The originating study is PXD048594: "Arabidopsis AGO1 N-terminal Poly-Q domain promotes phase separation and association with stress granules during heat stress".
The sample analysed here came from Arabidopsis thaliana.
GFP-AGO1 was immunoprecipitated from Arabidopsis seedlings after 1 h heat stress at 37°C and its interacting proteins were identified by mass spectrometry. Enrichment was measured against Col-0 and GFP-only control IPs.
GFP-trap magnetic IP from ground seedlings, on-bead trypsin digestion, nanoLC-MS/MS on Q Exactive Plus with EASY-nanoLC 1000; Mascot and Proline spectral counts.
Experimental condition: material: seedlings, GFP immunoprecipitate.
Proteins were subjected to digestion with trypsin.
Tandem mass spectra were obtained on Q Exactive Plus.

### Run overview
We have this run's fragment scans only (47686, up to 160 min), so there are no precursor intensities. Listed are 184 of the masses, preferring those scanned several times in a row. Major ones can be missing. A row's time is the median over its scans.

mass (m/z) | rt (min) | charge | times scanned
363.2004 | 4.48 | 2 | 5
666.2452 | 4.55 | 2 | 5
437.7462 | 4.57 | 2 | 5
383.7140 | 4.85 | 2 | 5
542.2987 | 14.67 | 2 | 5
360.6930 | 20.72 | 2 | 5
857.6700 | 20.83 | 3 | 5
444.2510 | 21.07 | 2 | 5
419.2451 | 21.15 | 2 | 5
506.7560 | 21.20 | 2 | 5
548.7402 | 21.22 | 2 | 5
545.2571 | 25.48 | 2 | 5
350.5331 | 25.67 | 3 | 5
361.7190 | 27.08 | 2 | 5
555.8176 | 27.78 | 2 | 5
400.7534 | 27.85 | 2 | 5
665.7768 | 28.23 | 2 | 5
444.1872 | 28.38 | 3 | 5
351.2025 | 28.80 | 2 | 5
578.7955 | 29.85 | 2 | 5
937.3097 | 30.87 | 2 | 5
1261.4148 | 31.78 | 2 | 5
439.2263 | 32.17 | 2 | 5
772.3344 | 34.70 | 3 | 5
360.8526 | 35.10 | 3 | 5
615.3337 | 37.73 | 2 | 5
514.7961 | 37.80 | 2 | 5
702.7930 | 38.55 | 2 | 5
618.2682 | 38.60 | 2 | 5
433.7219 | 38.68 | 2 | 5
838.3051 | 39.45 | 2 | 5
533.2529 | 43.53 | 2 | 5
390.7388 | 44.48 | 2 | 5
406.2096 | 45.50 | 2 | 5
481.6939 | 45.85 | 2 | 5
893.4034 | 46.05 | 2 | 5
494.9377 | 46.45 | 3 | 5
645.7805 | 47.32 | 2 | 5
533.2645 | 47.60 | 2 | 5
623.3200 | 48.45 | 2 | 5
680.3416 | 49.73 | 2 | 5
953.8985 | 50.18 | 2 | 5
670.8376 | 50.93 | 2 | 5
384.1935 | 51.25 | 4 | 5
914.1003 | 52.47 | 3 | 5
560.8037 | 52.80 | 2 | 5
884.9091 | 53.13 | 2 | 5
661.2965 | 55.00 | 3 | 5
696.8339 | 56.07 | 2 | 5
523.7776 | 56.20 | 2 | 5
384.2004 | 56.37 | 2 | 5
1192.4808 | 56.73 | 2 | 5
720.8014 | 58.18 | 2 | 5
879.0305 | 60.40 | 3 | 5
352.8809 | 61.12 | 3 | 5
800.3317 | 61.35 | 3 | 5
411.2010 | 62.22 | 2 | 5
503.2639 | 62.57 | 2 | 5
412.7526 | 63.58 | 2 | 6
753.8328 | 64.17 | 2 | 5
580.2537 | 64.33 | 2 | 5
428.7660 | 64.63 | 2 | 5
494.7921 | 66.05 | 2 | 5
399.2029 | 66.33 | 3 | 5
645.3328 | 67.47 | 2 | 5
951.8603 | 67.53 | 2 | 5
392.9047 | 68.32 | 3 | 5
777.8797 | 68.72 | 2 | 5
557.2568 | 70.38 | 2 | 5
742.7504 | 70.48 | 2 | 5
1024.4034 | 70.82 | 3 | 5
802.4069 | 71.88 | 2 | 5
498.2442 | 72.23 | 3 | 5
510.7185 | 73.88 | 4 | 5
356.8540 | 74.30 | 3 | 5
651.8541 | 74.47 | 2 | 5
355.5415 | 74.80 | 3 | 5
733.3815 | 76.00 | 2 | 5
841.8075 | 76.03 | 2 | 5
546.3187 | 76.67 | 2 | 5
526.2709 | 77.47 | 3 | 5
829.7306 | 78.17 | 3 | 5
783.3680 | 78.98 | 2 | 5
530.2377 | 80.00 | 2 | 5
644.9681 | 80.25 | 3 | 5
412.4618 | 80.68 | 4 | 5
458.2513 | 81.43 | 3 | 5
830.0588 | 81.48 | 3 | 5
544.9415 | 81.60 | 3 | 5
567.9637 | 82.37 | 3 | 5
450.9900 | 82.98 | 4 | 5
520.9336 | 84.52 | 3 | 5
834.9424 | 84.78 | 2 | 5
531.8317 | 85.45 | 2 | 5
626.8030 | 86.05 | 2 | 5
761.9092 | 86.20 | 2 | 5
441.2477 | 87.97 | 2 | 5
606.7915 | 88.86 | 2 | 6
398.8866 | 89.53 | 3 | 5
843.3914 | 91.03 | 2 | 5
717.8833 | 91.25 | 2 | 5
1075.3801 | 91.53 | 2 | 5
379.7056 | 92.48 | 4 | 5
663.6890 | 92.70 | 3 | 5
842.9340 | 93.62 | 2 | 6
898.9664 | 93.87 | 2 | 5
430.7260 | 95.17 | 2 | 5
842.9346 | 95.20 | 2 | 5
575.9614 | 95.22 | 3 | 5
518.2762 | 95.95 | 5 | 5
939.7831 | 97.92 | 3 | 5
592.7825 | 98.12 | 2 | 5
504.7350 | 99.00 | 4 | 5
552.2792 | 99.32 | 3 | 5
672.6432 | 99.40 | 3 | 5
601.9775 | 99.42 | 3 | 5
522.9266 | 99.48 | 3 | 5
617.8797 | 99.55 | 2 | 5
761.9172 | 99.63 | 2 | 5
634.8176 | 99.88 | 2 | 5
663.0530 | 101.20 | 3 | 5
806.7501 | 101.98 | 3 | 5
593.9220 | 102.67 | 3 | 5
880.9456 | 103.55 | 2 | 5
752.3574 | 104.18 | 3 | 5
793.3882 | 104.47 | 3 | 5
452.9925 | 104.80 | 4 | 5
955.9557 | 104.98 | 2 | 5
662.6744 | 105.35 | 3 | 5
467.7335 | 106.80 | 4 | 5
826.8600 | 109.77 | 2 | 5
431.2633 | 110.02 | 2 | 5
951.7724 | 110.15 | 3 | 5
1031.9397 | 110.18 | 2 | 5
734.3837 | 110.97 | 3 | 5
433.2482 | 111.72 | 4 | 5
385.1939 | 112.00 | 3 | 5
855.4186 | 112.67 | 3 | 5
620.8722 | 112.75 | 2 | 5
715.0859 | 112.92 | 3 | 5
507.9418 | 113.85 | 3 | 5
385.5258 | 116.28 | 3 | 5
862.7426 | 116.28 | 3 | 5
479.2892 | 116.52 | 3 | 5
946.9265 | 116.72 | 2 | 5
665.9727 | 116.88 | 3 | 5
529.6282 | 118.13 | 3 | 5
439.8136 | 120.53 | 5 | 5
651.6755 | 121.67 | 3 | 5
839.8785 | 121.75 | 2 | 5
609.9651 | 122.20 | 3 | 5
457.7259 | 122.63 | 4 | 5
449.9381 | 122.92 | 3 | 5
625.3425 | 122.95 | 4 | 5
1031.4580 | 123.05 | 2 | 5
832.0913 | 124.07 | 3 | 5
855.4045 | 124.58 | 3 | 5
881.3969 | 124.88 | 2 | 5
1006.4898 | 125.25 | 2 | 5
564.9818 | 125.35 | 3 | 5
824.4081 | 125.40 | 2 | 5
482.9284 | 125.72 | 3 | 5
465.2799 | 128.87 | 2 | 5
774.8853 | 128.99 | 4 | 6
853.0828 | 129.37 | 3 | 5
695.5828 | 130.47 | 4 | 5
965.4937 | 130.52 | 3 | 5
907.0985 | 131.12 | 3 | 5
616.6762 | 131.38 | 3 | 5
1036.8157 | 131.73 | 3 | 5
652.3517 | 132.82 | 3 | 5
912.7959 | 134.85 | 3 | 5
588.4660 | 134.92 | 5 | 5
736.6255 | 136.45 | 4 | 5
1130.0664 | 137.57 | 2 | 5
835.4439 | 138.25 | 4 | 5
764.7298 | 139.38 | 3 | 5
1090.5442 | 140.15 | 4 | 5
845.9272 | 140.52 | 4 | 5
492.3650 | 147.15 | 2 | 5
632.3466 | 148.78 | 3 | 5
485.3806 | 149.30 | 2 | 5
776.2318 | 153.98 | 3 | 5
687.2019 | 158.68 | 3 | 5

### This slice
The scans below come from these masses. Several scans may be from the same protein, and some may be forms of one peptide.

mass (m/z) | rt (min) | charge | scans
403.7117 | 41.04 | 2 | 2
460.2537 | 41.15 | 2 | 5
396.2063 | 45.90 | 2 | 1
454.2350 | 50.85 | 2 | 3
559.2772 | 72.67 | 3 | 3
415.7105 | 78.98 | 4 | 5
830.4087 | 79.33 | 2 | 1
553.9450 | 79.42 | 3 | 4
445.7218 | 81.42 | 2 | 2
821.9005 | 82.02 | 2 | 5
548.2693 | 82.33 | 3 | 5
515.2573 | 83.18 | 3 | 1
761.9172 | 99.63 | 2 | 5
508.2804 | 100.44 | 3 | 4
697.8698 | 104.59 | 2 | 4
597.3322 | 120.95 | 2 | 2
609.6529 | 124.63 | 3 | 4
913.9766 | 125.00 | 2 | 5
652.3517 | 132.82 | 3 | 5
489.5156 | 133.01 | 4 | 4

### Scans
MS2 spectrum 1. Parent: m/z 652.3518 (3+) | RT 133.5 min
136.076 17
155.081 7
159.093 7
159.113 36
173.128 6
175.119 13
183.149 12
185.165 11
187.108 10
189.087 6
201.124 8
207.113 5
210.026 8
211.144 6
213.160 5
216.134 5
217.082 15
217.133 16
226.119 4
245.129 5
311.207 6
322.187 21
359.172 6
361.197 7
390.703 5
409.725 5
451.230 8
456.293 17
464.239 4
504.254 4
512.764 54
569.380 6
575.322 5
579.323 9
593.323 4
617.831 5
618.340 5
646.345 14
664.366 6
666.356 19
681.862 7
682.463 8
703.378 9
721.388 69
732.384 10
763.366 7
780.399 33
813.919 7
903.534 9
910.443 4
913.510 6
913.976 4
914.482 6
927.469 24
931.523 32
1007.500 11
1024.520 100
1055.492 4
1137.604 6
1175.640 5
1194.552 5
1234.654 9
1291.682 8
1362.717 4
Peptide call: KSLYTAGPLPFNSKEFR 99%
Source protein: Protein argonaute 1 (AGO1, O04379)
Peak annotations: [(1024.52, "y8"), (721.39, "b7"), (512.76, "y8++"), (780.40, "y6"), (931.52, "b9"), (927.47, "y7"), (322.19, "y2"), (666.36, "y5"), (136.08, "immonium Y"), (217.13, "int. PF-CO"), (646.35, "y11++"), (175.12, "y1"), (183.15, "int. PL-CO"), (1007.50, "y8-NH3"), (732.38, "y13++"), (1234.65, "y10"), (703.38, "b7-H2O"), (579.32, "y4"), (903.53, "a9"), (1291.68, "y11"), (451.23, "y3"), (201.12, "int. SL"), (155.08, "int. GP"), (763.37, "y6-NH3"), (681.86, "y12++"), (813.92, "y14++"), (361.20, "b7++"), (359.17, "int. PFN"), (913.51, "b9-H2O"), (1137.60, "y9"), (664.37, "b6"), (211.14, "int. PL"), (173.13, "int. SL-CO"), (311.21, "b3-H2O"), (914.48, "y16++ isotope"), (245.13, "int. PF"), (216.13, "b2"), (575.32, "b5-H2O"), (617.83, "y10++"), (409.73, "b8++"), (390.70, "y6++"), (1175.64, "b11"), (226.12, "y3++"), (464.24, "y7++"), (1362.72, "y12"), (913.98, "y16++"), (910.44, "y7-NH3"), (593.32, "b5"), (504.25, "y8-NH3++")]

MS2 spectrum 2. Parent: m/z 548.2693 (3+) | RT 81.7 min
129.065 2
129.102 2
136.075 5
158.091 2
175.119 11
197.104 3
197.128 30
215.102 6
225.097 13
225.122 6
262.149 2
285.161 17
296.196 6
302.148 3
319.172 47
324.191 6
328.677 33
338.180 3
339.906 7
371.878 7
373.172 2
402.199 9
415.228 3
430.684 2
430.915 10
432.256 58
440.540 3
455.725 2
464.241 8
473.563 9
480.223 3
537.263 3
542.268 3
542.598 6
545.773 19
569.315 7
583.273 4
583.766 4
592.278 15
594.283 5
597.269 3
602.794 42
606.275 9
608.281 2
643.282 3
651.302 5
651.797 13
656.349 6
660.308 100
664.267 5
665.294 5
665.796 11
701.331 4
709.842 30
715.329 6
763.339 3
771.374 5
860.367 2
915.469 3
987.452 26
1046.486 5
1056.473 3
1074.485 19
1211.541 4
Peptide call: [-17.0265]-QLVDNYRDSHLGSR 99%
Source protein: Protein argonaute 1 (AGO1, O04379)
Peak annotations: [(660.31, "y11++"), (432.26, "y4"), (319.17, "y3"), (602.79, "y10++"), (328.68, "y6++"), (197.13, "a2"), (709.84, "y12++"), (987.45, "b8"), (545.77, "y9++"), (1074.49, "b9"), (285.16, "y5++"), (651.80, "y11-NH3++"), (225.10, "int. SH"), (175.12, "y1"), (473.56, "y12+++"), (606.28, "b10++"), (464.24, "y8++"), (569.32, "y5"), (656.35, "y6"), (296.20, "a3"), (324.19, "b3"), (215.10, "int. VD"), (225.12, "b2"), (542.60, "prec-NH3+++"), (651.30, "y11-H2O++"), (1046.49, "a9"), (594.28, "y10-NH3++"), (771.37, "y7"), (136.08, "immonium Y"), (701.33, "y12-NH3++"), (1211.54, "b10"), (197.10, "int. SH-CO"), (440.54, "y11+++"), (542.27, "prec-H2O+++"), (537.26, "y9-NH3++"), (1056.47, "b9-H2O"), (302.15, "y3-NH3"), (415.23, "y4-NH3"), (597.27, "b10-H2O++"), (338.18, "int. SHL"), (455.73, "y8-NH3++"), (262.15, "y2"), (158.09, "y1-NH3")]

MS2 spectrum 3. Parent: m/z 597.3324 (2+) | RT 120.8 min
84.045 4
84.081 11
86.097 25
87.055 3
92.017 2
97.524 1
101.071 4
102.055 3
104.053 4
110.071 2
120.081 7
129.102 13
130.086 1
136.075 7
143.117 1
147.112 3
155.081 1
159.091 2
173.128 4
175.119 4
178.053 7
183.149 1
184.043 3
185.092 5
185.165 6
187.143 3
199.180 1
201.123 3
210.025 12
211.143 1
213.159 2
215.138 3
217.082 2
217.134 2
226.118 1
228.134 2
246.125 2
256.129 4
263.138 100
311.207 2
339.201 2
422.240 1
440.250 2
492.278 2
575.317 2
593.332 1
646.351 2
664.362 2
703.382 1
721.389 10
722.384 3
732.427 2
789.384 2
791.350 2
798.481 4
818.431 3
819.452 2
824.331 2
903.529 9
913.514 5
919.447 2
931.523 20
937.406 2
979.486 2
Against scan 1, the neutral mass is about 761.38 Da lighter. Recurring here: that scan's b5, b6, b7 and b9. Shifted by that mass: that scan's y8 to 263.14 (y2 here).
Peptide call: KSLYTAGPLPF 99%
Source protein: Protein argonaute 1 (AGO1, O04379) (or a close relative)
Peak annotations: [(263.14, "y2"), (86.10, "immonium L/I"), (931.52, "b9"), (84.08, "immonium K-NH3"), (721.39, "b7"), (903.53, "a9"), (136.08, "immonium Y"), (120.08, "immonium F"), (913.51, "b9-H2O"), (173.13, "int. SL-CO"), (818.43, "b8"), (201.12, "int. SL"), (575.32, "b5-H2O"), (311.21, "b3-H2O"), (664.36, "b6"), (646.35, "b6-H2O"), (492.28, "b4"), (339.20, "int. AGPL"), (703.38, "b7-H2O"), (211.14, "int. PL"), (183.15, "int. PL-CO"), (593.33, "b5"), (226.12, "int. AGP"), (155.08, "int. GP")]

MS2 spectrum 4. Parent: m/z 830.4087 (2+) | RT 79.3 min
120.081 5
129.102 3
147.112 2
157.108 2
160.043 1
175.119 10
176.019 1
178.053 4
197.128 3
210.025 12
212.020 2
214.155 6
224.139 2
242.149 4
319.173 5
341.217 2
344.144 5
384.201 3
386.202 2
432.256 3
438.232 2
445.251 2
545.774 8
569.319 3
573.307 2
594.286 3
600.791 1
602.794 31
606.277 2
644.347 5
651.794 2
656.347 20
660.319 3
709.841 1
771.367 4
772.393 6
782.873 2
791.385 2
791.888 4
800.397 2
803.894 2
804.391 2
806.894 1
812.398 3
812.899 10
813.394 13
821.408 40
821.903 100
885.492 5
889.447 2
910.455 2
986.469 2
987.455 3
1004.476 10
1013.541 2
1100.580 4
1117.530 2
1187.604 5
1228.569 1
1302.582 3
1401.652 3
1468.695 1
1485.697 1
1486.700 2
Compared with scan 2, this peptide measures about 17.02 Da heavier. Shared peaks include that scan's y3, y4, y5, y6, y7, y9++, y10++ and y12++. Shifted by that mass: scan 2's b3 to 341.22, b8 to 1004.48, b10 to 1228.57.
Peptide call: QLVDNYRDSHLGSR 90%
Source protein: Protein argonaute 1 (AGO1, O04379)
Peak annotations: [(821.90, "prec-NH3++"), (821.41, "prec-H2O++"), (602.79, "y10++"), (656.35, "y6"), (1004.48, "b8"), (175.12, "y1"), (545.77, "y9++"), (214.16, "a2"), (319.17, "y3"), (242.15, "b2"), (771.37, "y7"), (594.29, "y10-NH3++"), (987.46, "b8-NH3"), (432.26, "y4"), (1401.65, "y12-NH3"), (1302.58, "y11-NH3"), (569.32, "y5"), (986.47, "b8-H2O"), (438.23, "b4-H2O"), (1486.70, "b13 isotope"), (157.11, "y1-H2O"), (606.28, "b10-NH3++"), (341.22, "b3"), (910.46, "y8-NH3"), (889.45, "b7"), (651.79, "y11-NH3++"), (224.14, "b2-H2O"), (1485.70, "b13"), (1228.57, "b10"), (1468.70, "b13-NH3"), (709.84, "y12++")]

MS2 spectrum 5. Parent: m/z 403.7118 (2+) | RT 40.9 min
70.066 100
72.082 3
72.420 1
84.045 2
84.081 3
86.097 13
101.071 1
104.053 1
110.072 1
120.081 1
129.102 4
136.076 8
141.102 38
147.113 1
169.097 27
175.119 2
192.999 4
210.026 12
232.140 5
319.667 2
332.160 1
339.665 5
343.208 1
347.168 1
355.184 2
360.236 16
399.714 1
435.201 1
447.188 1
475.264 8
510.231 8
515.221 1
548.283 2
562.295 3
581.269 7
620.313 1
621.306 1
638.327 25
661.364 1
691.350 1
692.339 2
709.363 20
Peptide call: PAYDGRK 98%
Source protein: Protein argonaute 1 (AGO1, O04379) (or a close relative)
Peak annotations: [(70.07, "immonium P"), (141.10, "a2"), (169.10, "b2"), (638.33, "y5"), (709.36, "y6"), (360.24, "y3"), (475.26, "y4"), (136.08, "immonium Y"), (129.10, "y1-H2O"), (84.08, "immonium K-NH3"), (355.18, "y6++"), (319.67, "y5++"), (692.34, "y6-NH3"), (621.31, "y5-NH3"), (447.19, "b4"), (343.21, "y3-NH3"), (691.35, "y6-H2O"), (620.31, "y5-H2O"), (147.11, "y1"), (332.16, "b3")]

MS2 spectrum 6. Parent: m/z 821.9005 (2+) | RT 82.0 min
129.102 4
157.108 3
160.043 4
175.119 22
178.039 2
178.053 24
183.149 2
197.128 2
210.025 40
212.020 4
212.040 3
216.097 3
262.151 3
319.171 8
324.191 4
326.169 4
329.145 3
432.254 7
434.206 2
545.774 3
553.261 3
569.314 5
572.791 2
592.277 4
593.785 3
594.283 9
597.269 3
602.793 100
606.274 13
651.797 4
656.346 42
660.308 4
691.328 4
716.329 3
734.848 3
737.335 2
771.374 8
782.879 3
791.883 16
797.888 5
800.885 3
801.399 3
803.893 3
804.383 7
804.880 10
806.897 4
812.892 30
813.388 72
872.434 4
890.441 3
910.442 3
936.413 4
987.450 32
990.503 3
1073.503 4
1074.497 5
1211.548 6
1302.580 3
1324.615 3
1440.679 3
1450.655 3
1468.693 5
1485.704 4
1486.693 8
The same neutral mass as scan 2, at another charge and at about the same time. The peaks in common include scan 2's y3, y4, y5, y6, y7, y9++, y10++ and y11++.
Peptide call: [-17.0265]-QLVDNYRDSHLGSR 99%
Source protein: Protein argonaute 1 (AGO1, O04379)
Peak annotations: [(602.79, "y10++"), (813.39, "prec-NH3++"), (656.35, "y6"), (987.45, "b8"), (812.89, "prec-H2O++"), (175.12, "y1"), (606.27, "b10++"), (594.28, "y10-NH3++"), (771.37, "y7"), (319.17, "y3"), (432.25, "y4"), (1211.55, "b10"), (1074.50, "b9"), (569.31, "y5"), (1468.69, "b13"), (872.43, "b7"), (691.33, "b12++"), (651.80, "y11-NH3++"), (660.31, "y11++"), (1073.50, "y9-NH3"), (324.19, "b3"), (1302.58, "y11-NH3"), (545.77, "y9++"), (593.79, "y10-H2O++"), (910.44, "y8-NH3"), (553.26, "b5"), (597.27, "b10-H2O++"), (329.15, "int. VDN"), (262.15, "y2"), (716.33, "b6"), (1450.66, "b13-H2O"), (734.85, "b13++"), (1324.62, "b11"), (1440.68, "a13"), (157.11, "y1-H2O"), (197.13, "a2")]

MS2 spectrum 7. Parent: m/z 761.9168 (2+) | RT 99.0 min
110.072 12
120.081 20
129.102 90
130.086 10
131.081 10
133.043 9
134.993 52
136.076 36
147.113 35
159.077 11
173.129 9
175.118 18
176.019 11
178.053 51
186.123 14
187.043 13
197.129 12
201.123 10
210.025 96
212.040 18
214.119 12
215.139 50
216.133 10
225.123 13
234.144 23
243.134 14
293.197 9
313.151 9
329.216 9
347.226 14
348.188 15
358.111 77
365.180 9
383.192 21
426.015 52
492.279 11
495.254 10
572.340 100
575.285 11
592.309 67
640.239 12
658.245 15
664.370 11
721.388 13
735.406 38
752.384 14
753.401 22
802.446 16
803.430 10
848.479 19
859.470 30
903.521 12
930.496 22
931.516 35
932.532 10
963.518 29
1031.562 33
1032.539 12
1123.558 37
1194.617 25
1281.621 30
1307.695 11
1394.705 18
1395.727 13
Relative to scan 3, this peptide measures about 329.17 Da heavier. The peaks in common include scan 3's b4, b6, b7 and b9. Moved by the same mass: that scan's y2 to 592.31 (y5 here).
Peptide call: KSLYTAGPLPFNSK 99%
Source protein: Protein argonaute 1 (AGO1, O04379)
Peak annotations: [(129.10, "y1-H2O"), (592.31, "y5"), (136.08, "immonium Y"), (147.11, "y1"), (931.52, "b9"), (1031.56, "y10"), (859.47, "y8"), (1194.62, "y11"), (234.14, "y2"), (930.50, "y9"), (753.40, "prec-NH3++"), (120.08, "immonium F"), (1394.71, "y13"), (802.45, "y7"), (348.19, "y3"), (721.39, "b7"), (492.28, "b4"), (575.29, "y5-NH3"), (664.37, "b6"), (1307.70, "y12"), (495.25, "y4"), (130.09, "y1-NH3"), (216.13, "b2"), (329.22, "b3")]
Likely interfering peptide: ELGTC[+57.0215]DLYPQSLK (2+, m/z 762.37): b2 243.13, y3 347.23, y5 572.34, y6 735.41, y8 963.52

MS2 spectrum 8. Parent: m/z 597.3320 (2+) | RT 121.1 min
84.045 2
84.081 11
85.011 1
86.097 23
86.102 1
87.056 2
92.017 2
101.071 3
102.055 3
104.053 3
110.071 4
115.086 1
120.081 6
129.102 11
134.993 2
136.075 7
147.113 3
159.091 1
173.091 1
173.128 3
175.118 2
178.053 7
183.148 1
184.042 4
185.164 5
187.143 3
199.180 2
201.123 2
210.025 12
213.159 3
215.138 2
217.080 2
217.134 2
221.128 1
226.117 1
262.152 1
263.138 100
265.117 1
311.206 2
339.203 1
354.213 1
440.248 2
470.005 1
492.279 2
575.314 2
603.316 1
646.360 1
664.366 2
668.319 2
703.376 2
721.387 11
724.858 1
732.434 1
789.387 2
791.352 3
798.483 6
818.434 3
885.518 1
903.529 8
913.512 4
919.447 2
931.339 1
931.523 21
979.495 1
The same precursor as scan 3 and at about the same time. The peaks in common include scan 3's b4, b6, b7, b8, b9 and y2.
Peptide call: KSLYTAGPLPF 99%
Source protein: Protein argonaute 1 (AGO1, O04379) (or a close relative)
Peak annotations: [(263.14, "y2"), (86.10, "immonium L/I"), (931.52, "b9"), (721.39, "b7"), (84.08, "immonium K-NH3"), (903.53, "a9"), (136.08, "immonium Y"), (120.08, "immonium F"), (913.51, "b9-H2O"), (173.13, "int. SL-CO"), (818.43, "b8"), (575.31, "b5-H2O"), (664.37, "b6"), (703.38, "b7-H2O"), (492.28, "b4"), (201.12, "int. SL"), (311.21, "b3-H2O"), (173.09, "int. TA"), (646.36, "b6-H2O"), (339.20, "int. AGPL"), (226.12, "int. AGP"), (265.12, "int. YT")]

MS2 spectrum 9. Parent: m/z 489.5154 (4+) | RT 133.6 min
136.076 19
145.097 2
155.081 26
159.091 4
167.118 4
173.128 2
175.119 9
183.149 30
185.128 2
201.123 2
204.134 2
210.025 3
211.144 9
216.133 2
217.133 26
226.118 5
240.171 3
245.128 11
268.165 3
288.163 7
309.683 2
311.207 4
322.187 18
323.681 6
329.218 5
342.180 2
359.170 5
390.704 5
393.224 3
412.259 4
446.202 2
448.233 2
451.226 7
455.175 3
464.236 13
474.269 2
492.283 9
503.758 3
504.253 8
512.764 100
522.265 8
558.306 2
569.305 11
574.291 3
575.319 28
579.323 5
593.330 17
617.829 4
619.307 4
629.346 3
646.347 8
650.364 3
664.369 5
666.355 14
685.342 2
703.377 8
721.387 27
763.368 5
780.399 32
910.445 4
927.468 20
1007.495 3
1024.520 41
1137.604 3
Same neutral mass as scan 1, at another charge and at about the same time. The peaks in common include that scan's y6++, y7, y7++, y8, y8++, y9, y10++ and y11++.
Peptide call: KSLYTAGPLPFNSKEFR 99%
Source protein: Protein argonaute 1 (AGO1, O04379)
Peak annotations: [(512.76, "y8++"), (1024.52, "y8"), (780.40, "y6"), (183.15, "int. PL-CO"), (575.32, "b5-H2O"), (721.39, "b7"), (217.13, "int. PF-CO"), (155.08, "int. GP"), (927.47, "y7"), (136.08, "immonium Y"), (322.19, "y2"), (593.33, "b5"), (666.36, "y5"), (464.24, "y7++"), (569.31, "y9++"), (245.13, "int. PF"), (211.14, "int. PL"), (175.12, "y1"), (492.28, "b4"), (504.25, "y8-NH3++"), (703.38, "b7-H2O"), (646.35, "y11++"), (288.16, "b5-H2O++"), (451.23, "y3"), (323.68, "b6-H2O++"), (329.22, "b3"), (359.17, "int. PFN"), (390.70, "y6++"), (579.32, "y4"), (226.12, "y3++"), (664.37, "b6"), (763.37, "y6-NH3"), (910.45, "y7-NH3"), (311.21, "b3-H2O"), (617.83, "y10++"), (268.17, "int. GPL"), (1137.60, "y9"), (503.76, "y8-H2O++"), (1007.50, "y8-NH3"), (173.13, "int. SL-CO"), (216.13, "b2"), (342.18, "y8+++"), (201.12, "int. SL"), (446.20, "int. PFNS"), (474.27, "b4-H2O")]

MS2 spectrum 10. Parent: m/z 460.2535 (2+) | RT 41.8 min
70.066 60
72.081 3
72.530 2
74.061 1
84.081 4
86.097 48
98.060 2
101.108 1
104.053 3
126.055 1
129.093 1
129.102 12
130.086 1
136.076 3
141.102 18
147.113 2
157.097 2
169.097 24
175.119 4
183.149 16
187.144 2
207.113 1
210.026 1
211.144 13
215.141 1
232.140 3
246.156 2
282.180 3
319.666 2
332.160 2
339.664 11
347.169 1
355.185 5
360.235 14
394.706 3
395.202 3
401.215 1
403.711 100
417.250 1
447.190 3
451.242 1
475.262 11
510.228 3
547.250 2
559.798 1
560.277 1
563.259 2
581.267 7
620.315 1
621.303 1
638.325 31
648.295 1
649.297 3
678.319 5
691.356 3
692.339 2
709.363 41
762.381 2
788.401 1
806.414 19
Compared with scan 5, this peptide measures about 113.08 Da heavier. Recurring here: scan 5's y1, y3, y4, y5, y5++, y6 and y6++. Shifted by that mass: that scan's b2 to 282.18 (b3 here), b4 to 560.28 (b5 here).
Peptide call: LPAYDGRK 99%
Source protein: Protein argonaute 1 (AGO1, O04379) (or a close relative)
Peak annotations: [(403.71, "y7++"), (70.07, "immonium P"), (86.10, "immonium L/I"), (709.36, "y6"), (638.33, "y5"), (169.10, "int. PA"), (806.41, "y7"), (141.10, "int. PA-CO"), (183.15, "a2"), (360.24, "y3"), (211.14, "b2"), (129.10, "y1-H2O"), (475.26, "y4"), (355.19, "y6++"), (84.08, "immonium K-NH3"), (282.18, "b3"), (394.71, "y7-H2O++"), (447.19, "int. PAYD"), (136.08, "immonium Y"), (691.36, "y6-H2O"), (395.20, "y7-NH3++"), (332.16, "int. PAY"), (147.11, "y1"), (319.67, "y5++"), (692.34, "y6-NH3"), (620.32, "y5-H2O"), (560.28, "b5"), (130.09, "y1-NH3"), (621.30, "y5-NH3"), (788.40, "y7-H2O"), (101.11, "immonium K")]

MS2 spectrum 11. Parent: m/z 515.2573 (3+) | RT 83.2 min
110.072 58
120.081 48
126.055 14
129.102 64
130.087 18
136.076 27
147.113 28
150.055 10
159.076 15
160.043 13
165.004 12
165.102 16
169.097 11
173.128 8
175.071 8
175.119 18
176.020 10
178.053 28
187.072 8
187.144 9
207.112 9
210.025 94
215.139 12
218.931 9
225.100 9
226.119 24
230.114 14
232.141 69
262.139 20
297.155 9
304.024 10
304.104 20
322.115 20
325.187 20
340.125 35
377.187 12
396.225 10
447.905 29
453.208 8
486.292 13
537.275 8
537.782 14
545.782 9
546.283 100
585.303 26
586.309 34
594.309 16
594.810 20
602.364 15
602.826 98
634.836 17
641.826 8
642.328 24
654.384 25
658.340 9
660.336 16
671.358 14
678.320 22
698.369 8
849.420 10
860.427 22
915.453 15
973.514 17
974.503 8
Peptide call: DSHLGSRLPAYDGR 99%
Source protein: Protein argonaute 1 (AGO1, O04379)
Peak annotations: [(546.28, "y10++"), (602.83, "y11++"), (232.14, "y2"), (110.07, "immonium H"), (340.13, "b3"), (447.91, "y12+++"), (136.08, "immonium Y"), (678.32, "y6"), (594.81, "y11-NH3++ isotope"), (322.12, "b3-H2O"), (175.12, "y1"), (594.31, "y11-NH3++"), (671.36, "y12++"), (377.19, "b7++"), (849.42, "b8-NH3"), (537.28, "y10-H2O++"), (175.07, "a2"), (453.21, "b4")]

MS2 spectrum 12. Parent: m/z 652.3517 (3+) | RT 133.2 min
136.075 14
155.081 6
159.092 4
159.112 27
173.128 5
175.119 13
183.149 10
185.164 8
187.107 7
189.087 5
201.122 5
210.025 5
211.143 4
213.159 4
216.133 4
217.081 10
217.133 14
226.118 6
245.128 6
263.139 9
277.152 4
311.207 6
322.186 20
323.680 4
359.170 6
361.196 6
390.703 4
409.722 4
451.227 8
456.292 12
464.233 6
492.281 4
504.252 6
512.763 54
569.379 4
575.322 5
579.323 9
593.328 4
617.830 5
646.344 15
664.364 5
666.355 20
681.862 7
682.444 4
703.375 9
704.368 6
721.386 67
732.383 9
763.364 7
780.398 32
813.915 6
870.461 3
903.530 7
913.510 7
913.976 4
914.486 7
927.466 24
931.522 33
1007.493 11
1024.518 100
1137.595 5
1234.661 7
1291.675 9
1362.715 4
Same precursor as scan 1 and at about the same time. The peaks in common include that scan's y10++, y11, y11++, y12, y12++, y13++, y14++ and y16++.
Peptide call: KSLYTAGPLPFNSKEFR 99%
Source protein: Protein argonaute 1 (AGO1, O04379)
Peak annotations: [(1024.52, "y8"), (721.39, "b7"), (512.76, "y8++"), (931.52, "b9"), (780.40, "y6"), (927.47, "y7"), (322.19, "y2"), (666.36, "y5"), (646.34, "y11++"), (217.13, "int. PF-CO"), (136.08, "immonium Y"), (175.12, "y1"), (1007.49, "y8-NH3"), (183.15, "int. PL-CO"), (703.38, "b7-H2O"), (1291.68, "y11"), (732.38, "y13++"), (579.32, "y4"), (451.23, "y3"), (1234.66, "y10"), (903.53, "a9"), (913.51, "b9-H2O"), (763.36, "y6-NH3"), (914.49, "y16++ isotope"), (681.86, "y12++"), (813.92, "y14++"), (464.23, "y7++"), (361.20, "b7++"), (245.13, "int. PF"), (155.08, "int. GP"), (504.25, "y8-NH3++"), (311.21, "b3-H2O"), (226.12, "y3++"), (359.17, "int. PFN"), (575.32, "b5-H2O"), (201.12, "int. SL"), (617.83, "y10++"), (173.13, "int. SL-CO"), (664.36, "b6"), (1137.60, "y9"), (492.28, "b4"), (216.13, "b2"), (277.15, "int. LY"), (211.14, "int. PL"), (1362.72, "y12"), (323.68, "b6-H2O++"), (390.70, "y6++"), (593.33, "b5"), (913.98, "y16++"), (409.72, "b8++"), (870.46, "y15++")]

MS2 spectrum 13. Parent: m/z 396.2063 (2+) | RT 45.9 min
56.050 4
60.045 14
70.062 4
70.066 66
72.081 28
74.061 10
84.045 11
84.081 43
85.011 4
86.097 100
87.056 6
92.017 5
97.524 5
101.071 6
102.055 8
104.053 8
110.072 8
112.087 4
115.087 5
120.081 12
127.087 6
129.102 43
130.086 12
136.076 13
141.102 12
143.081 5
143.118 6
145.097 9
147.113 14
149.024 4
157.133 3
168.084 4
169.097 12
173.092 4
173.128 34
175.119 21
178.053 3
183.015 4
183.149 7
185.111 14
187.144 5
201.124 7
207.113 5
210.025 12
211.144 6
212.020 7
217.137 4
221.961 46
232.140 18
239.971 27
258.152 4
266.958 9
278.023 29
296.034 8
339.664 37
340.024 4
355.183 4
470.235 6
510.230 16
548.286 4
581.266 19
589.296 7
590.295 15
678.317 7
Against scan 10, the neutral mass is about 128.09 Da lighter. Recurring here: scan 10's b2. Moved by the same mass, divided by the ion's charge: that scan's y3 to 232.14 (y2 here), y5 to 510.23 (y4 here), y6 to 581.27 (y5 here), y7 to 678.32 (y6 here), y7++ to 339.66 (y6++ here).
Peptide call: LPAYDGR 95%
Source protein: Protein argonaute 1 (AGO1, O04379) (or a close relative)
Peak annotations: [(86.10, "immonium L/I"), (70.07, "immonium P"), (339.66, "y6++"), (175.12, "y1"), (581.27, "y5"), (232.14, "y2"), (510.23, "y4"), (136.08, "immonium Y"), (678.32, "y6"), (183.15, "a2"), (211.14, "b2"), (112.09, "immonium R-NH3")]

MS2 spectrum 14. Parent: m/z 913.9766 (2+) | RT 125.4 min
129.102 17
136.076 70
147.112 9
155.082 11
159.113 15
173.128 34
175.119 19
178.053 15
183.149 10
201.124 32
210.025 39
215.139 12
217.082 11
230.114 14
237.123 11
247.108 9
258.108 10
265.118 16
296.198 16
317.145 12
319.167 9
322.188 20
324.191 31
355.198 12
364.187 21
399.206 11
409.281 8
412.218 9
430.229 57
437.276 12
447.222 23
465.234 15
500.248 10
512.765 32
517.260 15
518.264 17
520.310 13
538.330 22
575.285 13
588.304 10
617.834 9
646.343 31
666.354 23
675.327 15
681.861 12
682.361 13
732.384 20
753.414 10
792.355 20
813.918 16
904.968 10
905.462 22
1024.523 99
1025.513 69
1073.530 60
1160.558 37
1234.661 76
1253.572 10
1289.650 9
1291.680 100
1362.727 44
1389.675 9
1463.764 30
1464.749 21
Against scan 9, the neutral mass is about 128.09 Da lighter. The peaks in common include scan 9's y1, y2, y5, y8, y8++, y10++ and y11++. Moved by the same mass: that scan's b3 to 201.12 (b2 here), b4 to 364.19 (b3 here), b5 to 465.23 (b4 here).
Peptide call: SLYTAGPLPFNSKEFR 99%
Source protein: Protein argonaute 1 (AGO1, O04379)
Peak annotations: [(1291.68, "y11"), (1024.52, "y8"), (1234.66, "y10"), (136.08, "immonium Y"), (1362.73, "y12"), (173.13, "a2"), (201.12, "b2"), (512.77, "y8++"), (646.34, "y11++"), (1463.76, "y13"), (447.22, "b4-H2O"), (666.35, "y5"), (905.46, "prec-NH3++"), (364.19, "b3"), (322.19, "y2"), (732.38, "y13++"), (175.12, "y1"), (518.26, "b5-H2O"), (265.12, "int. YT"), (813.92, "y14++"), (465.23, "b4"), (230.11, "int. TAG"), (575.29, "b6-H2O"), (682.36, "y12++ isotope"), (681.86, "y12++"), (155.08, "int. GP"), (237.12, "int. YT-CO"), (904.97, "prec-H2O++"), (247.11, "int. YT-H2O"), (617.83, "y10++")]

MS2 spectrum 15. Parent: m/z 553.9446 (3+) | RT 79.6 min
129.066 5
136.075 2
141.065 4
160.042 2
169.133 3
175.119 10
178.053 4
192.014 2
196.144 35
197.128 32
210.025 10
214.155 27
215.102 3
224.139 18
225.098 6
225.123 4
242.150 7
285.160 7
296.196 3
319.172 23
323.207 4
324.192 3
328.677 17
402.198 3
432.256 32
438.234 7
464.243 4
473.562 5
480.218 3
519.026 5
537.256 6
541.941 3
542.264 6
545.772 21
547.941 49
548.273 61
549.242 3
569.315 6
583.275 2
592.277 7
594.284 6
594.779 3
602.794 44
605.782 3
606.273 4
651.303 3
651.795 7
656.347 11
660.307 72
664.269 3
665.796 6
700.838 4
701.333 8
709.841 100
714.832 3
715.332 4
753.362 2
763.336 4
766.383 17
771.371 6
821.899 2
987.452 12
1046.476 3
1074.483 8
Same neutral mass as scan 4, at another charge and at about the same time. The peaks in common include scan 4's y3, y4, y5, y6, y7, y9++, y10++ and y12++.
Peptide call: QLVDNYRDSHLGSR 99%
Source protein: Protein argonaute 1 (AGO1, O04379)
Peak annotations: [(709.84, "y12++"), (660.31, "y11++"), (548.27, "prec-NH3+++"), (547.94, "prec-H2O+++"), (602.79, "y10++"), (432.26, "y4"), (214.16, "a2"), (319.17, "y3"), (545.77, "y9++"), (224.14, "b2-H2O"), (766.38, "y13++"), (328.68, "y6++"), (987.45, "b8-NH3"), (656.35, "y6"), (175.12, "y1"), (1074.48, "b9-NH3"), (701.33, "y12-NH3++"), (651.80, "y11-NH3++"), (438.23, "b4-H2O"), (242.15, "b2"), (285.16, "y5++"), (771.37, "y7"), (594.28, "y10-NH3++"), (225.10, "int. SH"), (537.26, "b9-H2O++"), (569.32, "y5"), (473.56, "y12+++"), (606.27, "b10-NH3++"), (464.24, "y8++"), (225.12, "b2-NH3"), (700.84, "y12-H2O++"), (323.21, "b3-H2O"), (324.19, "b3-NH3"), (215.10, "int. VD"), (651.30, "y11-H2O++"), (549.24, "int. DNYR"), (605.78, "b10-H2O++"), (753.36, "y7-H2O"), (136.08, "immonium Y")]

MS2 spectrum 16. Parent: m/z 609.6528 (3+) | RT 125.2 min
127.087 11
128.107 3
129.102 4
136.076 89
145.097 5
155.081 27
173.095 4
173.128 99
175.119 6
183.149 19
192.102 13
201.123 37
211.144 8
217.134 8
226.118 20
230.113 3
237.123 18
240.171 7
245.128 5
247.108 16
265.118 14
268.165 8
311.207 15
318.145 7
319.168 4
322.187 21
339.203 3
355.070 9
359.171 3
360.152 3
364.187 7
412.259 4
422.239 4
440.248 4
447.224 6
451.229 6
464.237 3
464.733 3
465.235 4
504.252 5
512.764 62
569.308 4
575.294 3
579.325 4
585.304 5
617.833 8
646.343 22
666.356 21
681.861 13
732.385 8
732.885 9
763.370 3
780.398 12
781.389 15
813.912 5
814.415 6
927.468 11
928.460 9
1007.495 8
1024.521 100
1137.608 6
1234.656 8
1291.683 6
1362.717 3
Same neutral mass as scan 14, at another charge and at about the same time. Shared peaks include scan 14's y10, y10++, y11, y11++, y12, y12++, y13++ and y14++.
Peptide call: SLYTAGPLPFNSKEFR 99%
Source protein: Protein argonaute 1 (AGO1, O04379)
Peak annotations: [(1024.52, "y8"), (173.13, "a2"), (136.08, "immonium Y"), (512.76, "y8++"), (201.12, "b2"), (155.08, "int. GP"), (646.34, "y11++"), (322.19, "y2"), (666.36, "y5"), (226.12, "y3++"), (183.15, "int. PL-CO"), (237.12, "int. YT-CO"), (247.11, "int. YT-H2O"), (265.12, "int. YT"), (681.86, "y12++"), (780.40, "y6"), (127.09, "int. GP-CO"), (927.47, "y7"), (732.89, "y13++ isotope"), (268.17, "int. GPL"), (617.83, "y10++"), (217.13, "int. PF-CO"), (1234.66, "y10"), (732.39, "y13++"), (1007.50, "y8-NH3"), (211.14, "int. PL"), (364.19, "b3"), (451.23, "y3"), (1291.68, "y11"), (447.22, "b4-H2O"), (1137.61, "y9"), (814.42, "y14++ isotope"), (175.12, "y1"), (813.91, "y14++"), (245.13, "int. PF"), (504.25, "y8-NH3++"), (579.33, "y4"), (569.31, "y9++"), (465.24, "b4"), (1362.72, "y12"), (359.17, "int. PFN"), (763.37, "y6-NH3"), (230.11, "int. TAG"), (339.20, "int. AGPL"), (464.24, "y7++")]

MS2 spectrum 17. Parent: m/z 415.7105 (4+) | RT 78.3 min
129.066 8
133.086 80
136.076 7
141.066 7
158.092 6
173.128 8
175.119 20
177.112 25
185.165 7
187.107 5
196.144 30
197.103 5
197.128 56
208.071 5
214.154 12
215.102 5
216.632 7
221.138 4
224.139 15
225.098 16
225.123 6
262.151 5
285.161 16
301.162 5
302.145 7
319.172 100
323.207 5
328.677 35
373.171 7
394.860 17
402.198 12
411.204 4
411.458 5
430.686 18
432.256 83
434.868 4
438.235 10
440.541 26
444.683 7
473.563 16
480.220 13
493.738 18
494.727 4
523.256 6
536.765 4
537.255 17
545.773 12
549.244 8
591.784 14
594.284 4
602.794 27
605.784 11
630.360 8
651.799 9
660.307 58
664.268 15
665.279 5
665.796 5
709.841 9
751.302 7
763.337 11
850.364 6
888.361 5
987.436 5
The same neutral mass as scan 15, at another charge. Shared peaks include scan 15's y4, y5++, y6++, y9++, y10++, y11++, y12++ and y12+++.
Peptide call: QLVDNYRDSHLGSR 99%
Source protein: Protein argonaute 1 (AGO1, O04379)
Peak annotations: [(319.17, "y3"), (432.26, "y4"), (660.31, "y11++"), (328.68, "y6++"), (602.79, "y10++"), (440.54, "y11+++"), (175.12, "y1"), (493.74, "b8-H2O++"), (537.26, "b9-H2O++"), (473.56, "y12+++"), (225.10, "int. SH"), (285.16, "y5++"), (224.14, "b2-H2O"), (402.20, "y10+++"), (545.77, "y9++"), (214.15, "a2"), (605.78, "b10-H2O++"), (438.24, "b4-H2O"), (709.84, "y12++"), (651.80, "y11-NH3++"), (549.24, "int. DNYR"), (136.08, "immonium Y"), (216.63, "y4++"), (302.15, "y3-NH3"), (225.12, "b2-NH3"), (158.09, "y1-NH3"), (411.46, "prec-H2O++++ isotope"), (197.10, "int. SH-CO"), (215.10, "int. VD"), (323.21, "b3-H2O"), (301.16, "y3-H2O"), (262.15, "y2"), (187.11, "int. VD-CO"), (411.20, "prec-H2O++++"), (536.77, "y9-H2O++"), (594.28, "y10-NH3++")]

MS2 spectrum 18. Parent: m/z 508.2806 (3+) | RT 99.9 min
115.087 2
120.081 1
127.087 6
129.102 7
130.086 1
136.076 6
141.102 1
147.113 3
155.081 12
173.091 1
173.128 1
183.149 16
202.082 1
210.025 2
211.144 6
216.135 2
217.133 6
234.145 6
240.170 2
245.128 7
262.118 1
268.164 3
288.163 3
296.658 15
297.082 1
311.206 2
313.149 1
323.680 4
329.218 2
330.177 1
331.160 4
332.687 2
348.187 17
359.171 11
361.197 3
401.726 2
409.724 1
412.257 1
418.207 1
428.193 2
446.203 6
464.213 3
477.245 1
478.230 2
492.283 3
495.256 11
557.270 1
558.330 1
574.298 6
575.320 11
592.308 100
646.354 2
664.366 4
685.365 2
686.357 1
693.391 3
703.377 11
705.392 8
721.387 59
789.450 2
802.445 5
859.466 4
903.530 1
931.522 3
The same neutral mass as scan 7, in a different charge state. The peaks in common include scan 7's b9, y1, y2, y3, y4, y5, y7 and y8.
Peptide call: KSLYTAGPLPFNSK 99%
Source protein: Protein argonaute 1 (AGO1, O04379)
Peak annotations: [(592.31, "y5"), (721.39, "b7"), (348.19, "y3"), (183.15, "int. PL-CO"), (296.66, "y5++"), (155.08, "int. GP"), (495.26, "y4"), (575.32, "b5-H2O"), (703.38, "b7-H2O"), (359.17, "int. PFN"), (705.39, "y6"), (245.13, "int. PF"), (129.10, "y1-H2O"), (217.13, "int. PF-CO"), (136.08, "immonium Y"), (234.15, "y2"), (574.30, "y5-H2O"), (211.14, "int. PL"), (446.20, "int. PFNS"), (127.09, "int. GP-CO"), (802.45, "y7"), (859.47, "y8"), (331.16, "y3-NH3"), (323.68, "b6-H2O++"), (664.37, "b6"), (361.20, "b7++"), (492.28, "b4"), (693.39, "a7"), (147.11, "y1"), (288.16, "b5-H2O++"), (931.52, "b9"), (268.16, "int. GPL"), (646.35, "b6-H2O"), (332.69, "b6++"), (216.14, "b2"), (401.73, "y7++"), (478.23, "y4-NH3"), (329.22, "b3"), (311.21, "b3-H2O"), (903.53, "a9"), (202.08, "int. NS"), (330.18, "y3-H2O"), (120.08, "immonium F"), (262.12, "int. FN"), (409.72, "b8++"), (173.09, "int. TA"), (477.25, "y4-H2O"), (130.09, "y1-NH3")]

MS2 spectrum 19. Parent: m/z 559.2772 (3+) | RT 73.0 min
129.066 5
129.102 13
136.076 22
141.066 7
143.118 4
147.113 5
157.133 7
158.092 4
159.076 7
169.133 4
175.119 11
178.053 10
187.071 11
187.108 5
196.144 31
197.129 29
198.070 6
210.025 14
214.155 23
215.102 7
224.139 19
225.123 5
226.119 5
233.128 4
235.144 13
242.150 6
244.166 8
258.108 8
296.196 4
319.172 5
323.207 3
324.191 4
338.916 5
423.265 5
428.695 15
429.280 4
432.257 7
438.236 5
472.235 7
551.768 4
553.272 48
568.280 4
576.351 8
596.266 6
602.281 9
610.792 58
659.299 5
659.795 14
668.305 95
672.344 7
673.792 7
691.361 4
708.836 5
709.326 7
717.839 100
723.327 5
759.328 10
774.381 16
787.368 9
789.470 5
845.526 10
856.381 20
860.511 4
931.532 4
Against scan 17, the neutral mass is about 16.00 Da heavier. Shared peaks include that scan's y1, y3 and y4. Moved by the same mass, divided by the ion's charge: that scan's y10++ to 610.79, y11++ to 668.31, y12++ to 717.84.
Peptide call: QLVDNYRDSH[+15.9949]LGSR 75%
Source protein: Protein argonaute 1 (AGO1, O04379), if the peptide is right
Peak annotations: [(717.84, "y12++"), (668.31, "y11++"), (610.79, "y10++"), (553.27, "prec-H2O+++"), (214.16, "a2"), (136.08, "immonium Y"), (224.14, "b2-H2O"), (774.38, "y13++"), (659.80, "y11-NH3++"), (175.12, "y1"), (787.37, "y7"), (602.28, "y10-NH3++"), (709.33, "y12-NH3++"), (472.24, "y8++"), (672.34, "y6"), (215.10, "int. VD"), (432.26, "y4"), (242.15, "b2"), (225.12, "b2-NH3"), (438.24, "b4-H2O"), (319.17, "y3"), (659.30, "y11-H2O++"), (708.84, "y12-H2O++"), (187.11, "int. VD-CO"), (324.19, "b3-NH3"), (568.28, "y5-NH3"), (158.09, "y1-NH3"), (323.21, "b3-H2O")]

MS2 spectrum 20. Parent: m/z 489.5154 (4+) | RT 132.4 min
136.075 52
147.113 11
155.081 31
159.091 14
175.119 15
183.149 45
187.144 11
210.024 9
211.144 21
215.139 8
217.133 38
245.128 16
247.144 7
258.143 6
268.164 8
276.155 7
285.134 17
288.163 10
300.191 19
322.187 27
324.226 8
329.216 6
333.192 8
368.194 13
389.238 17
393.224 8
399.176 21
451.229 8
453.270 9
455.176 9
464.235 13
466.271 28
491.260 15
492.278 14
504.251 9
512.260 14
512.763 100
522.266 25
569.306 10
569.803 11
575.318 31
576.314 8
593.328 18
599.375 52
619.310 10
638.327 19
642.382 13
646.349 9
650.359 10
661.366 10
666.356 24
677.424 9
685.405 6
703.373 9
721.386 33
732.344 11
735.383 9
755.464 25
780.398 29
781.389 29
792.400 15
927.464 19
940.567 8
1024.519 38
The same precursor as scan 9. Recurring here: that scan's y3, y5, y6, y7, y7++, y8, y8++ and y9++.
Peptide call: KSLYTAGPLPFNSKEFR 99%
Source protein: Protein argonaute 1 (AGO1, O04379)
Peak annotations: [(512.76, "y8++"), (136.08, "immonium Y"), (183.15, "int. PL-CO"), (217.13, "int. PF-CO"), (1024.52, "y8"), (721.39, "b7"), (155.08, "int. GP"), (575.32, "b5-H2O"), (780.40, "y6"), (322.19, "y2"), (666.36, "y5"), (211.14, "int. PL"), (927.46, "y7"), (593.33, "b5"), (245.13, "int. PF"), (175.12, "y1"), (492.28, "b4"), (464.24, "y7++"), (569.80, "y9++ isotope"), (569.31, "y9++"), (288.16, "b5-H2O++"), (504.25, "y8-NH3++"), (703.37, "b7-H2O"), (268.16, "int. GPL"), (451.23, "y3"), (258.14, "int. KE"), (329.22, "b3")]

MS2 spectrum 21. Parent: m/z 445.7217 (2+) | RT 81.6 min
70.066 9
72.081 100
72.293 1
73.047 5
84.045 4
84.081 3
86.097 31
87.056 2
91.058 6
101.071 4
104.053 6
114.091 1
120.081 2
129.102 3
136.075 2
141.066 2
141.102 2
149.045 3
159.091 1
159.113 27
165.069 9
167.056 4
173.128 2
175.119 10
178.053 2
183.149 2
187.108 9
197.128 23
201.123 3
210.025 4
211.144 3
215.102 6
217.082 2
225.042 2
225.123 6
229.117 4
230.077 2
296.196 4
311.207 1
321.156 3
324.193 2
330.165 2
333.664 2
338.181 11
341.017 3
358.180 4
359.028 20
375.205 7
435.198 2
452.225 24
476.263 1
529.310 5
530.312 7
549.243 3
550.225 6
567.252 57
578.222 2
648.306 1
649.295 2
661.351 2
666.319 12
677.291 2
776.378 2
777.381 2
Compared with scan 2, the neutral mass is about 752.36 Da lighter. Shared peaks include scan 2's b2, b3 and y1. Moved by the same mass, divided by the ion's charge: scan 2's y12++ to 333.66 (y5++ here).
Peptide call: [-17.0265]-QLVDNYR 99%
Source protein: Protein argonaute 1 (AGO1, O04379)
Peak annotations: [(72.08, "immonium V"), (567.25, "y4"), (86.10, "immonium L/I"), (452.23, "y3"), (197.13, "a2"), (666.32, "y5"), (338.18, "y2"), (175.12, "y1"), (187.11, "int. VD-CO"), (225.12, "b2"), (550.23, "y4-NH3"), (215.10, "int. VD"), (296.20, "a3"), (84.05, "a1"), (101.07, "immonium Q"), (321.16, "y2-NH3"), (549.24, "y4-H2O"), (136.08, "immonium Y"), (333.66, "y5++"), (324.19, "b3"), (649.30, "y5-NH3"), (435.20, "y3-NH3"), (87.06, "immonium N"), (230.08, "int. DN"), (648.31, "y5-H2O")]

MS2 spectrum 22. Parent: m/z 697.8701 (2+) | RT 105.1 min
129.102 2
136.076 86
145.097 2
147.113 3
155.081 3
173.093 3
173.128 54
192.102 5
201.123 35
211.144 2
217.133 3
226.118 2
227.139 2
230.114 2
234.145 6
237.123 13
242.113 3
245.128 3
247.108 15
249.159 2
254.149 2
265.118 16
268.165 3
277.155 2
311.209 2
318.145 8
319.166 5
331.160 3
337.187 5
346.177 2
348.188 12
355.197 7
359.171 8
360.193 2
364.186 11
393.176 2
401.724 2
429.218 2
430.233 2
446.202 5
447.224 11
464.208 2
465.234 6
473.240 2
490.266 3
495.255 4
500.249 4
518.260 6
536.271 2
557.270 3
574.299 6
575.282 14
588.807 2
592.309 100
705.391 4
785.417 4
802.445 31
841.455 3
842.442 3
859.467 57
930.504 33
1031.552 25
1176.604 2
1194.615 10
Relative to scan 7, the neutral mass is about 128.09 Da lighter. Shared peaks include that scan's y3, y4, y5, y7, y8, y9, y10 and y11. Shifted by that mass: that scan's b3 to 201.12 (b2 here), b4 to 364.19 (b3 here), b6 to 536.27 (b5 here).
Peptide call: SLYTAGPLPFNSK 99%
Source protein: Protein argonaute 1 (AGO1, O04379)
Peak annotations: [(592.31, "y5"), (136.08, "immonium Y"), (859.47, "y8"), (173.13, "a2"), (201.12, "b2"), (930.50, "y9"), (802.45, "y7"), (1031.55, "y10"), (265.12, "int. YT"), (247.11, "int. YT-H2O"), (575.28, "b6-H2O"), (237.12, "int. YT-CO"), (348.19, "y3"), (364.19, "b3"), (447.22, "b4-H2O"), (1194.62, "y11"), (359.17, "int. PFN"), (574.30, "y5-H2O"), (465.23, "b4"), (234.15, "y2"), (518.26, "b5-H2O"), (446.20, "int. PFNS"), (705.39, "y6"), (495.26, "y4"), (785.42, "b8-H2O"), (173.09, "int. TA"), (842.44, "y8-NH3"), (245.13, "int. PF"), (155.08, "int. GP"), (331.16, "y3-NH3"), (841.46, "y8-H2O"), (147.11, "y1"), (268.17, "int. GPL"), (217.13, "int. PF-CO"), (588.81, "y11-H2O++"), (145.10, "int. TA-CO"), (129.10, "y1-H2O"), (393.18, "int. YTAG"), (430.23, "y8++"), (211.14, "int. PL"), (536.27, "b5"), (277.16, "int. LY"), (249.16, "int. LY-CO"), (1176.60, "y11-H2O"), (346.18, "b3-H2O"), (230.11, "int. TAG"), (401.72, "y7++"), (226.12, "int. AGP")]

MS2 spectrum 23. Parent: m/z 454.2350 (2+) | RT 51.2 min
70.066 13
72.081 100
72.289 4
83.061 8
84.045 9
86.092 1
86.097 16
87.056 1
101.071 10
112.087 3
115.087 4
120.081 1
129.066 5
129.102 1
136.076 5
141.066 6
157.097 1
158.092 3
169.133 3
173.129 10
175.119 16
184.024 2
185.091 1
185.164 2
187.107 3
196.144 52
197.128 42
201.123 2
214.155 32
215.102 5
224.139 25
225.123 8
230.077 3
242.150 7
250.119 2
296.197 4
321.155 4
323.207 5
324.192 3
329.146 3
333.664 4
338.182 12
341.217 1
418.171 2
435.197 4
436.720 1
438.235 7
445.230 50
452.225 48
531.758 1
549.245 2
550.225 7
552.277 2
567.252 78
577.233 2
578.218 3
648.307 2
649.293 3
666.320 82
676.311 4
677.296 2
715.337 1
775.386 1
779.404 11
Relative to scan 21, this peptide measures about 17.03 Da heavier. Recurring here: that scan's y1, y2, y3, y4, y5 and y5++. Shifted by that mass: scan 21's b2 to 242.15, b3 to 341.22.
Peptide call: QLVDNYR 99%
Source protein: Protein argonaute 1 (AGO1, O04379)
Peak annotations: [(72.08, "immonium V"), (666.32, "y5"), (567.25, "y4"), (445.23, "prec-H2O++"), (452.23, "y3"), (214.16, "a2"), (224.14, "b2-H2O"), (86.10, "immonium L/I"), (175.12, "y1"), (338.18, "y2"), (779.40, "y6"), (101.07, "a1"), (84.05, "immonium Q-NH3"), (225.12, "b2-NH3"), (550.23, "y4-NH3"), (242.15, "b2"), (438.24, "b4-H2O"), (215.10, "int. VD"), (136.08, "immonium Y"), (323.21, "b3-H2O"), (321.16, "y2-NH3"), (435.20, "y3-NH3"), (333.66, "y5++"), (324.19, "b3-NH3"), (649.29, "y5-NH3"), (187.11, "int. VD-CO"), (230.08, "int. DN"), (158.09, "y1-NH3"), (112.09, "immonium R-NH3"), (329.15, "int. VDN"), (552.28, "b5-H2O"), (549.25, "y4-H2O"), (648.31, "y5-H2O"), (87.06, "immonium N"), (715.34, "b6-H2O"), (341.22, "b3")]

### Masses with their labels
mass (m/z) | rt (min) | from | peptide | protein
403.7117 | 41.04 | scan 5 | PAYDGRK | AGO1 (or a close relative)
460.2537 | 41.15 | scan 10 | LPAYDGRK | AGO1 (or a close relative)
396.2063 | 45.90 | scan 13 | LPAYDGR | AGO1 (or a close relative)
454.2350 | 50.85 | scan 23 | QLVDNYR | AGO1
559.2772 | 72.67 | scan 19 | QLVDNYRDSH[+15.9949]LGSR (uncertain) | AGO1, if the peptide is right
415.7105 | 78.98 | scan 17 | QLVDNYRDSHLGSR | AGO1
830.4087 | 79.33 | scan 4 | QLVDNYRDSHLGSR | AGO1
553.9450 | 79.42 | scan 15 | QLVDNYRDSHLGSR | AGO1
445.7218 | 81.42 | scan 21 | [-17.0265]-QLVDNYR | AGO1
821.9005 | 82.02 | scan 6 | [-17.0265]-QLVDNYRDSHLGSR | AGO1
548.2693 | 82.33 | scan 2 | [-17.0265]-QLVDNYRDSHLGSR | AGO1
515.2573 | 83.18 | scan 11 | DSHLGSRLPAYDGR | AGO1
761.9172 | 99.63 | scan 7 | KSLYTAGPLPFNSK | AGO1
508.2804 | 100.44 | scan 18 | KSLYTAGPLPFNSK | AGO1
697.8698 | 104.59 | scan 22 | SLYTAGPLPFNSK | AGO1
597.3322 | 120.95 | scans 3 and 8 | KSLYTAGPLPF | AGO1 (or a close relative)
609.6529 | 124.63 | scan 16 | SLYTAGPLPFNSKEFR | AGO1
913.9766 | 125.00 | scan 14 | SLYTAGPLPFNSKEFR | AGO1
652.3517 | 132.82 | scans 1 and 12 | KSLYTAGPLPFNSKEFR | AGO1
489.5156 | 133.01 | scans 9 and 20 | KSLYTAGPLPFNSKEFR | AGO1

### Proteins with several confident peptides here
- Scans 1, 2, 3, 4, 5, 6, 7, 8, 9, 10, 11, 12, 13, 14, 15, 16, 17, 18, 20, 21, 22 and 23: 11 peptides of Protein argonaute 1 (AGO1, O04379). These scans cover residues 231-268 of its 1048 residues. 4 of the peptides could also come from a close relative. Scan 19 may belong here too.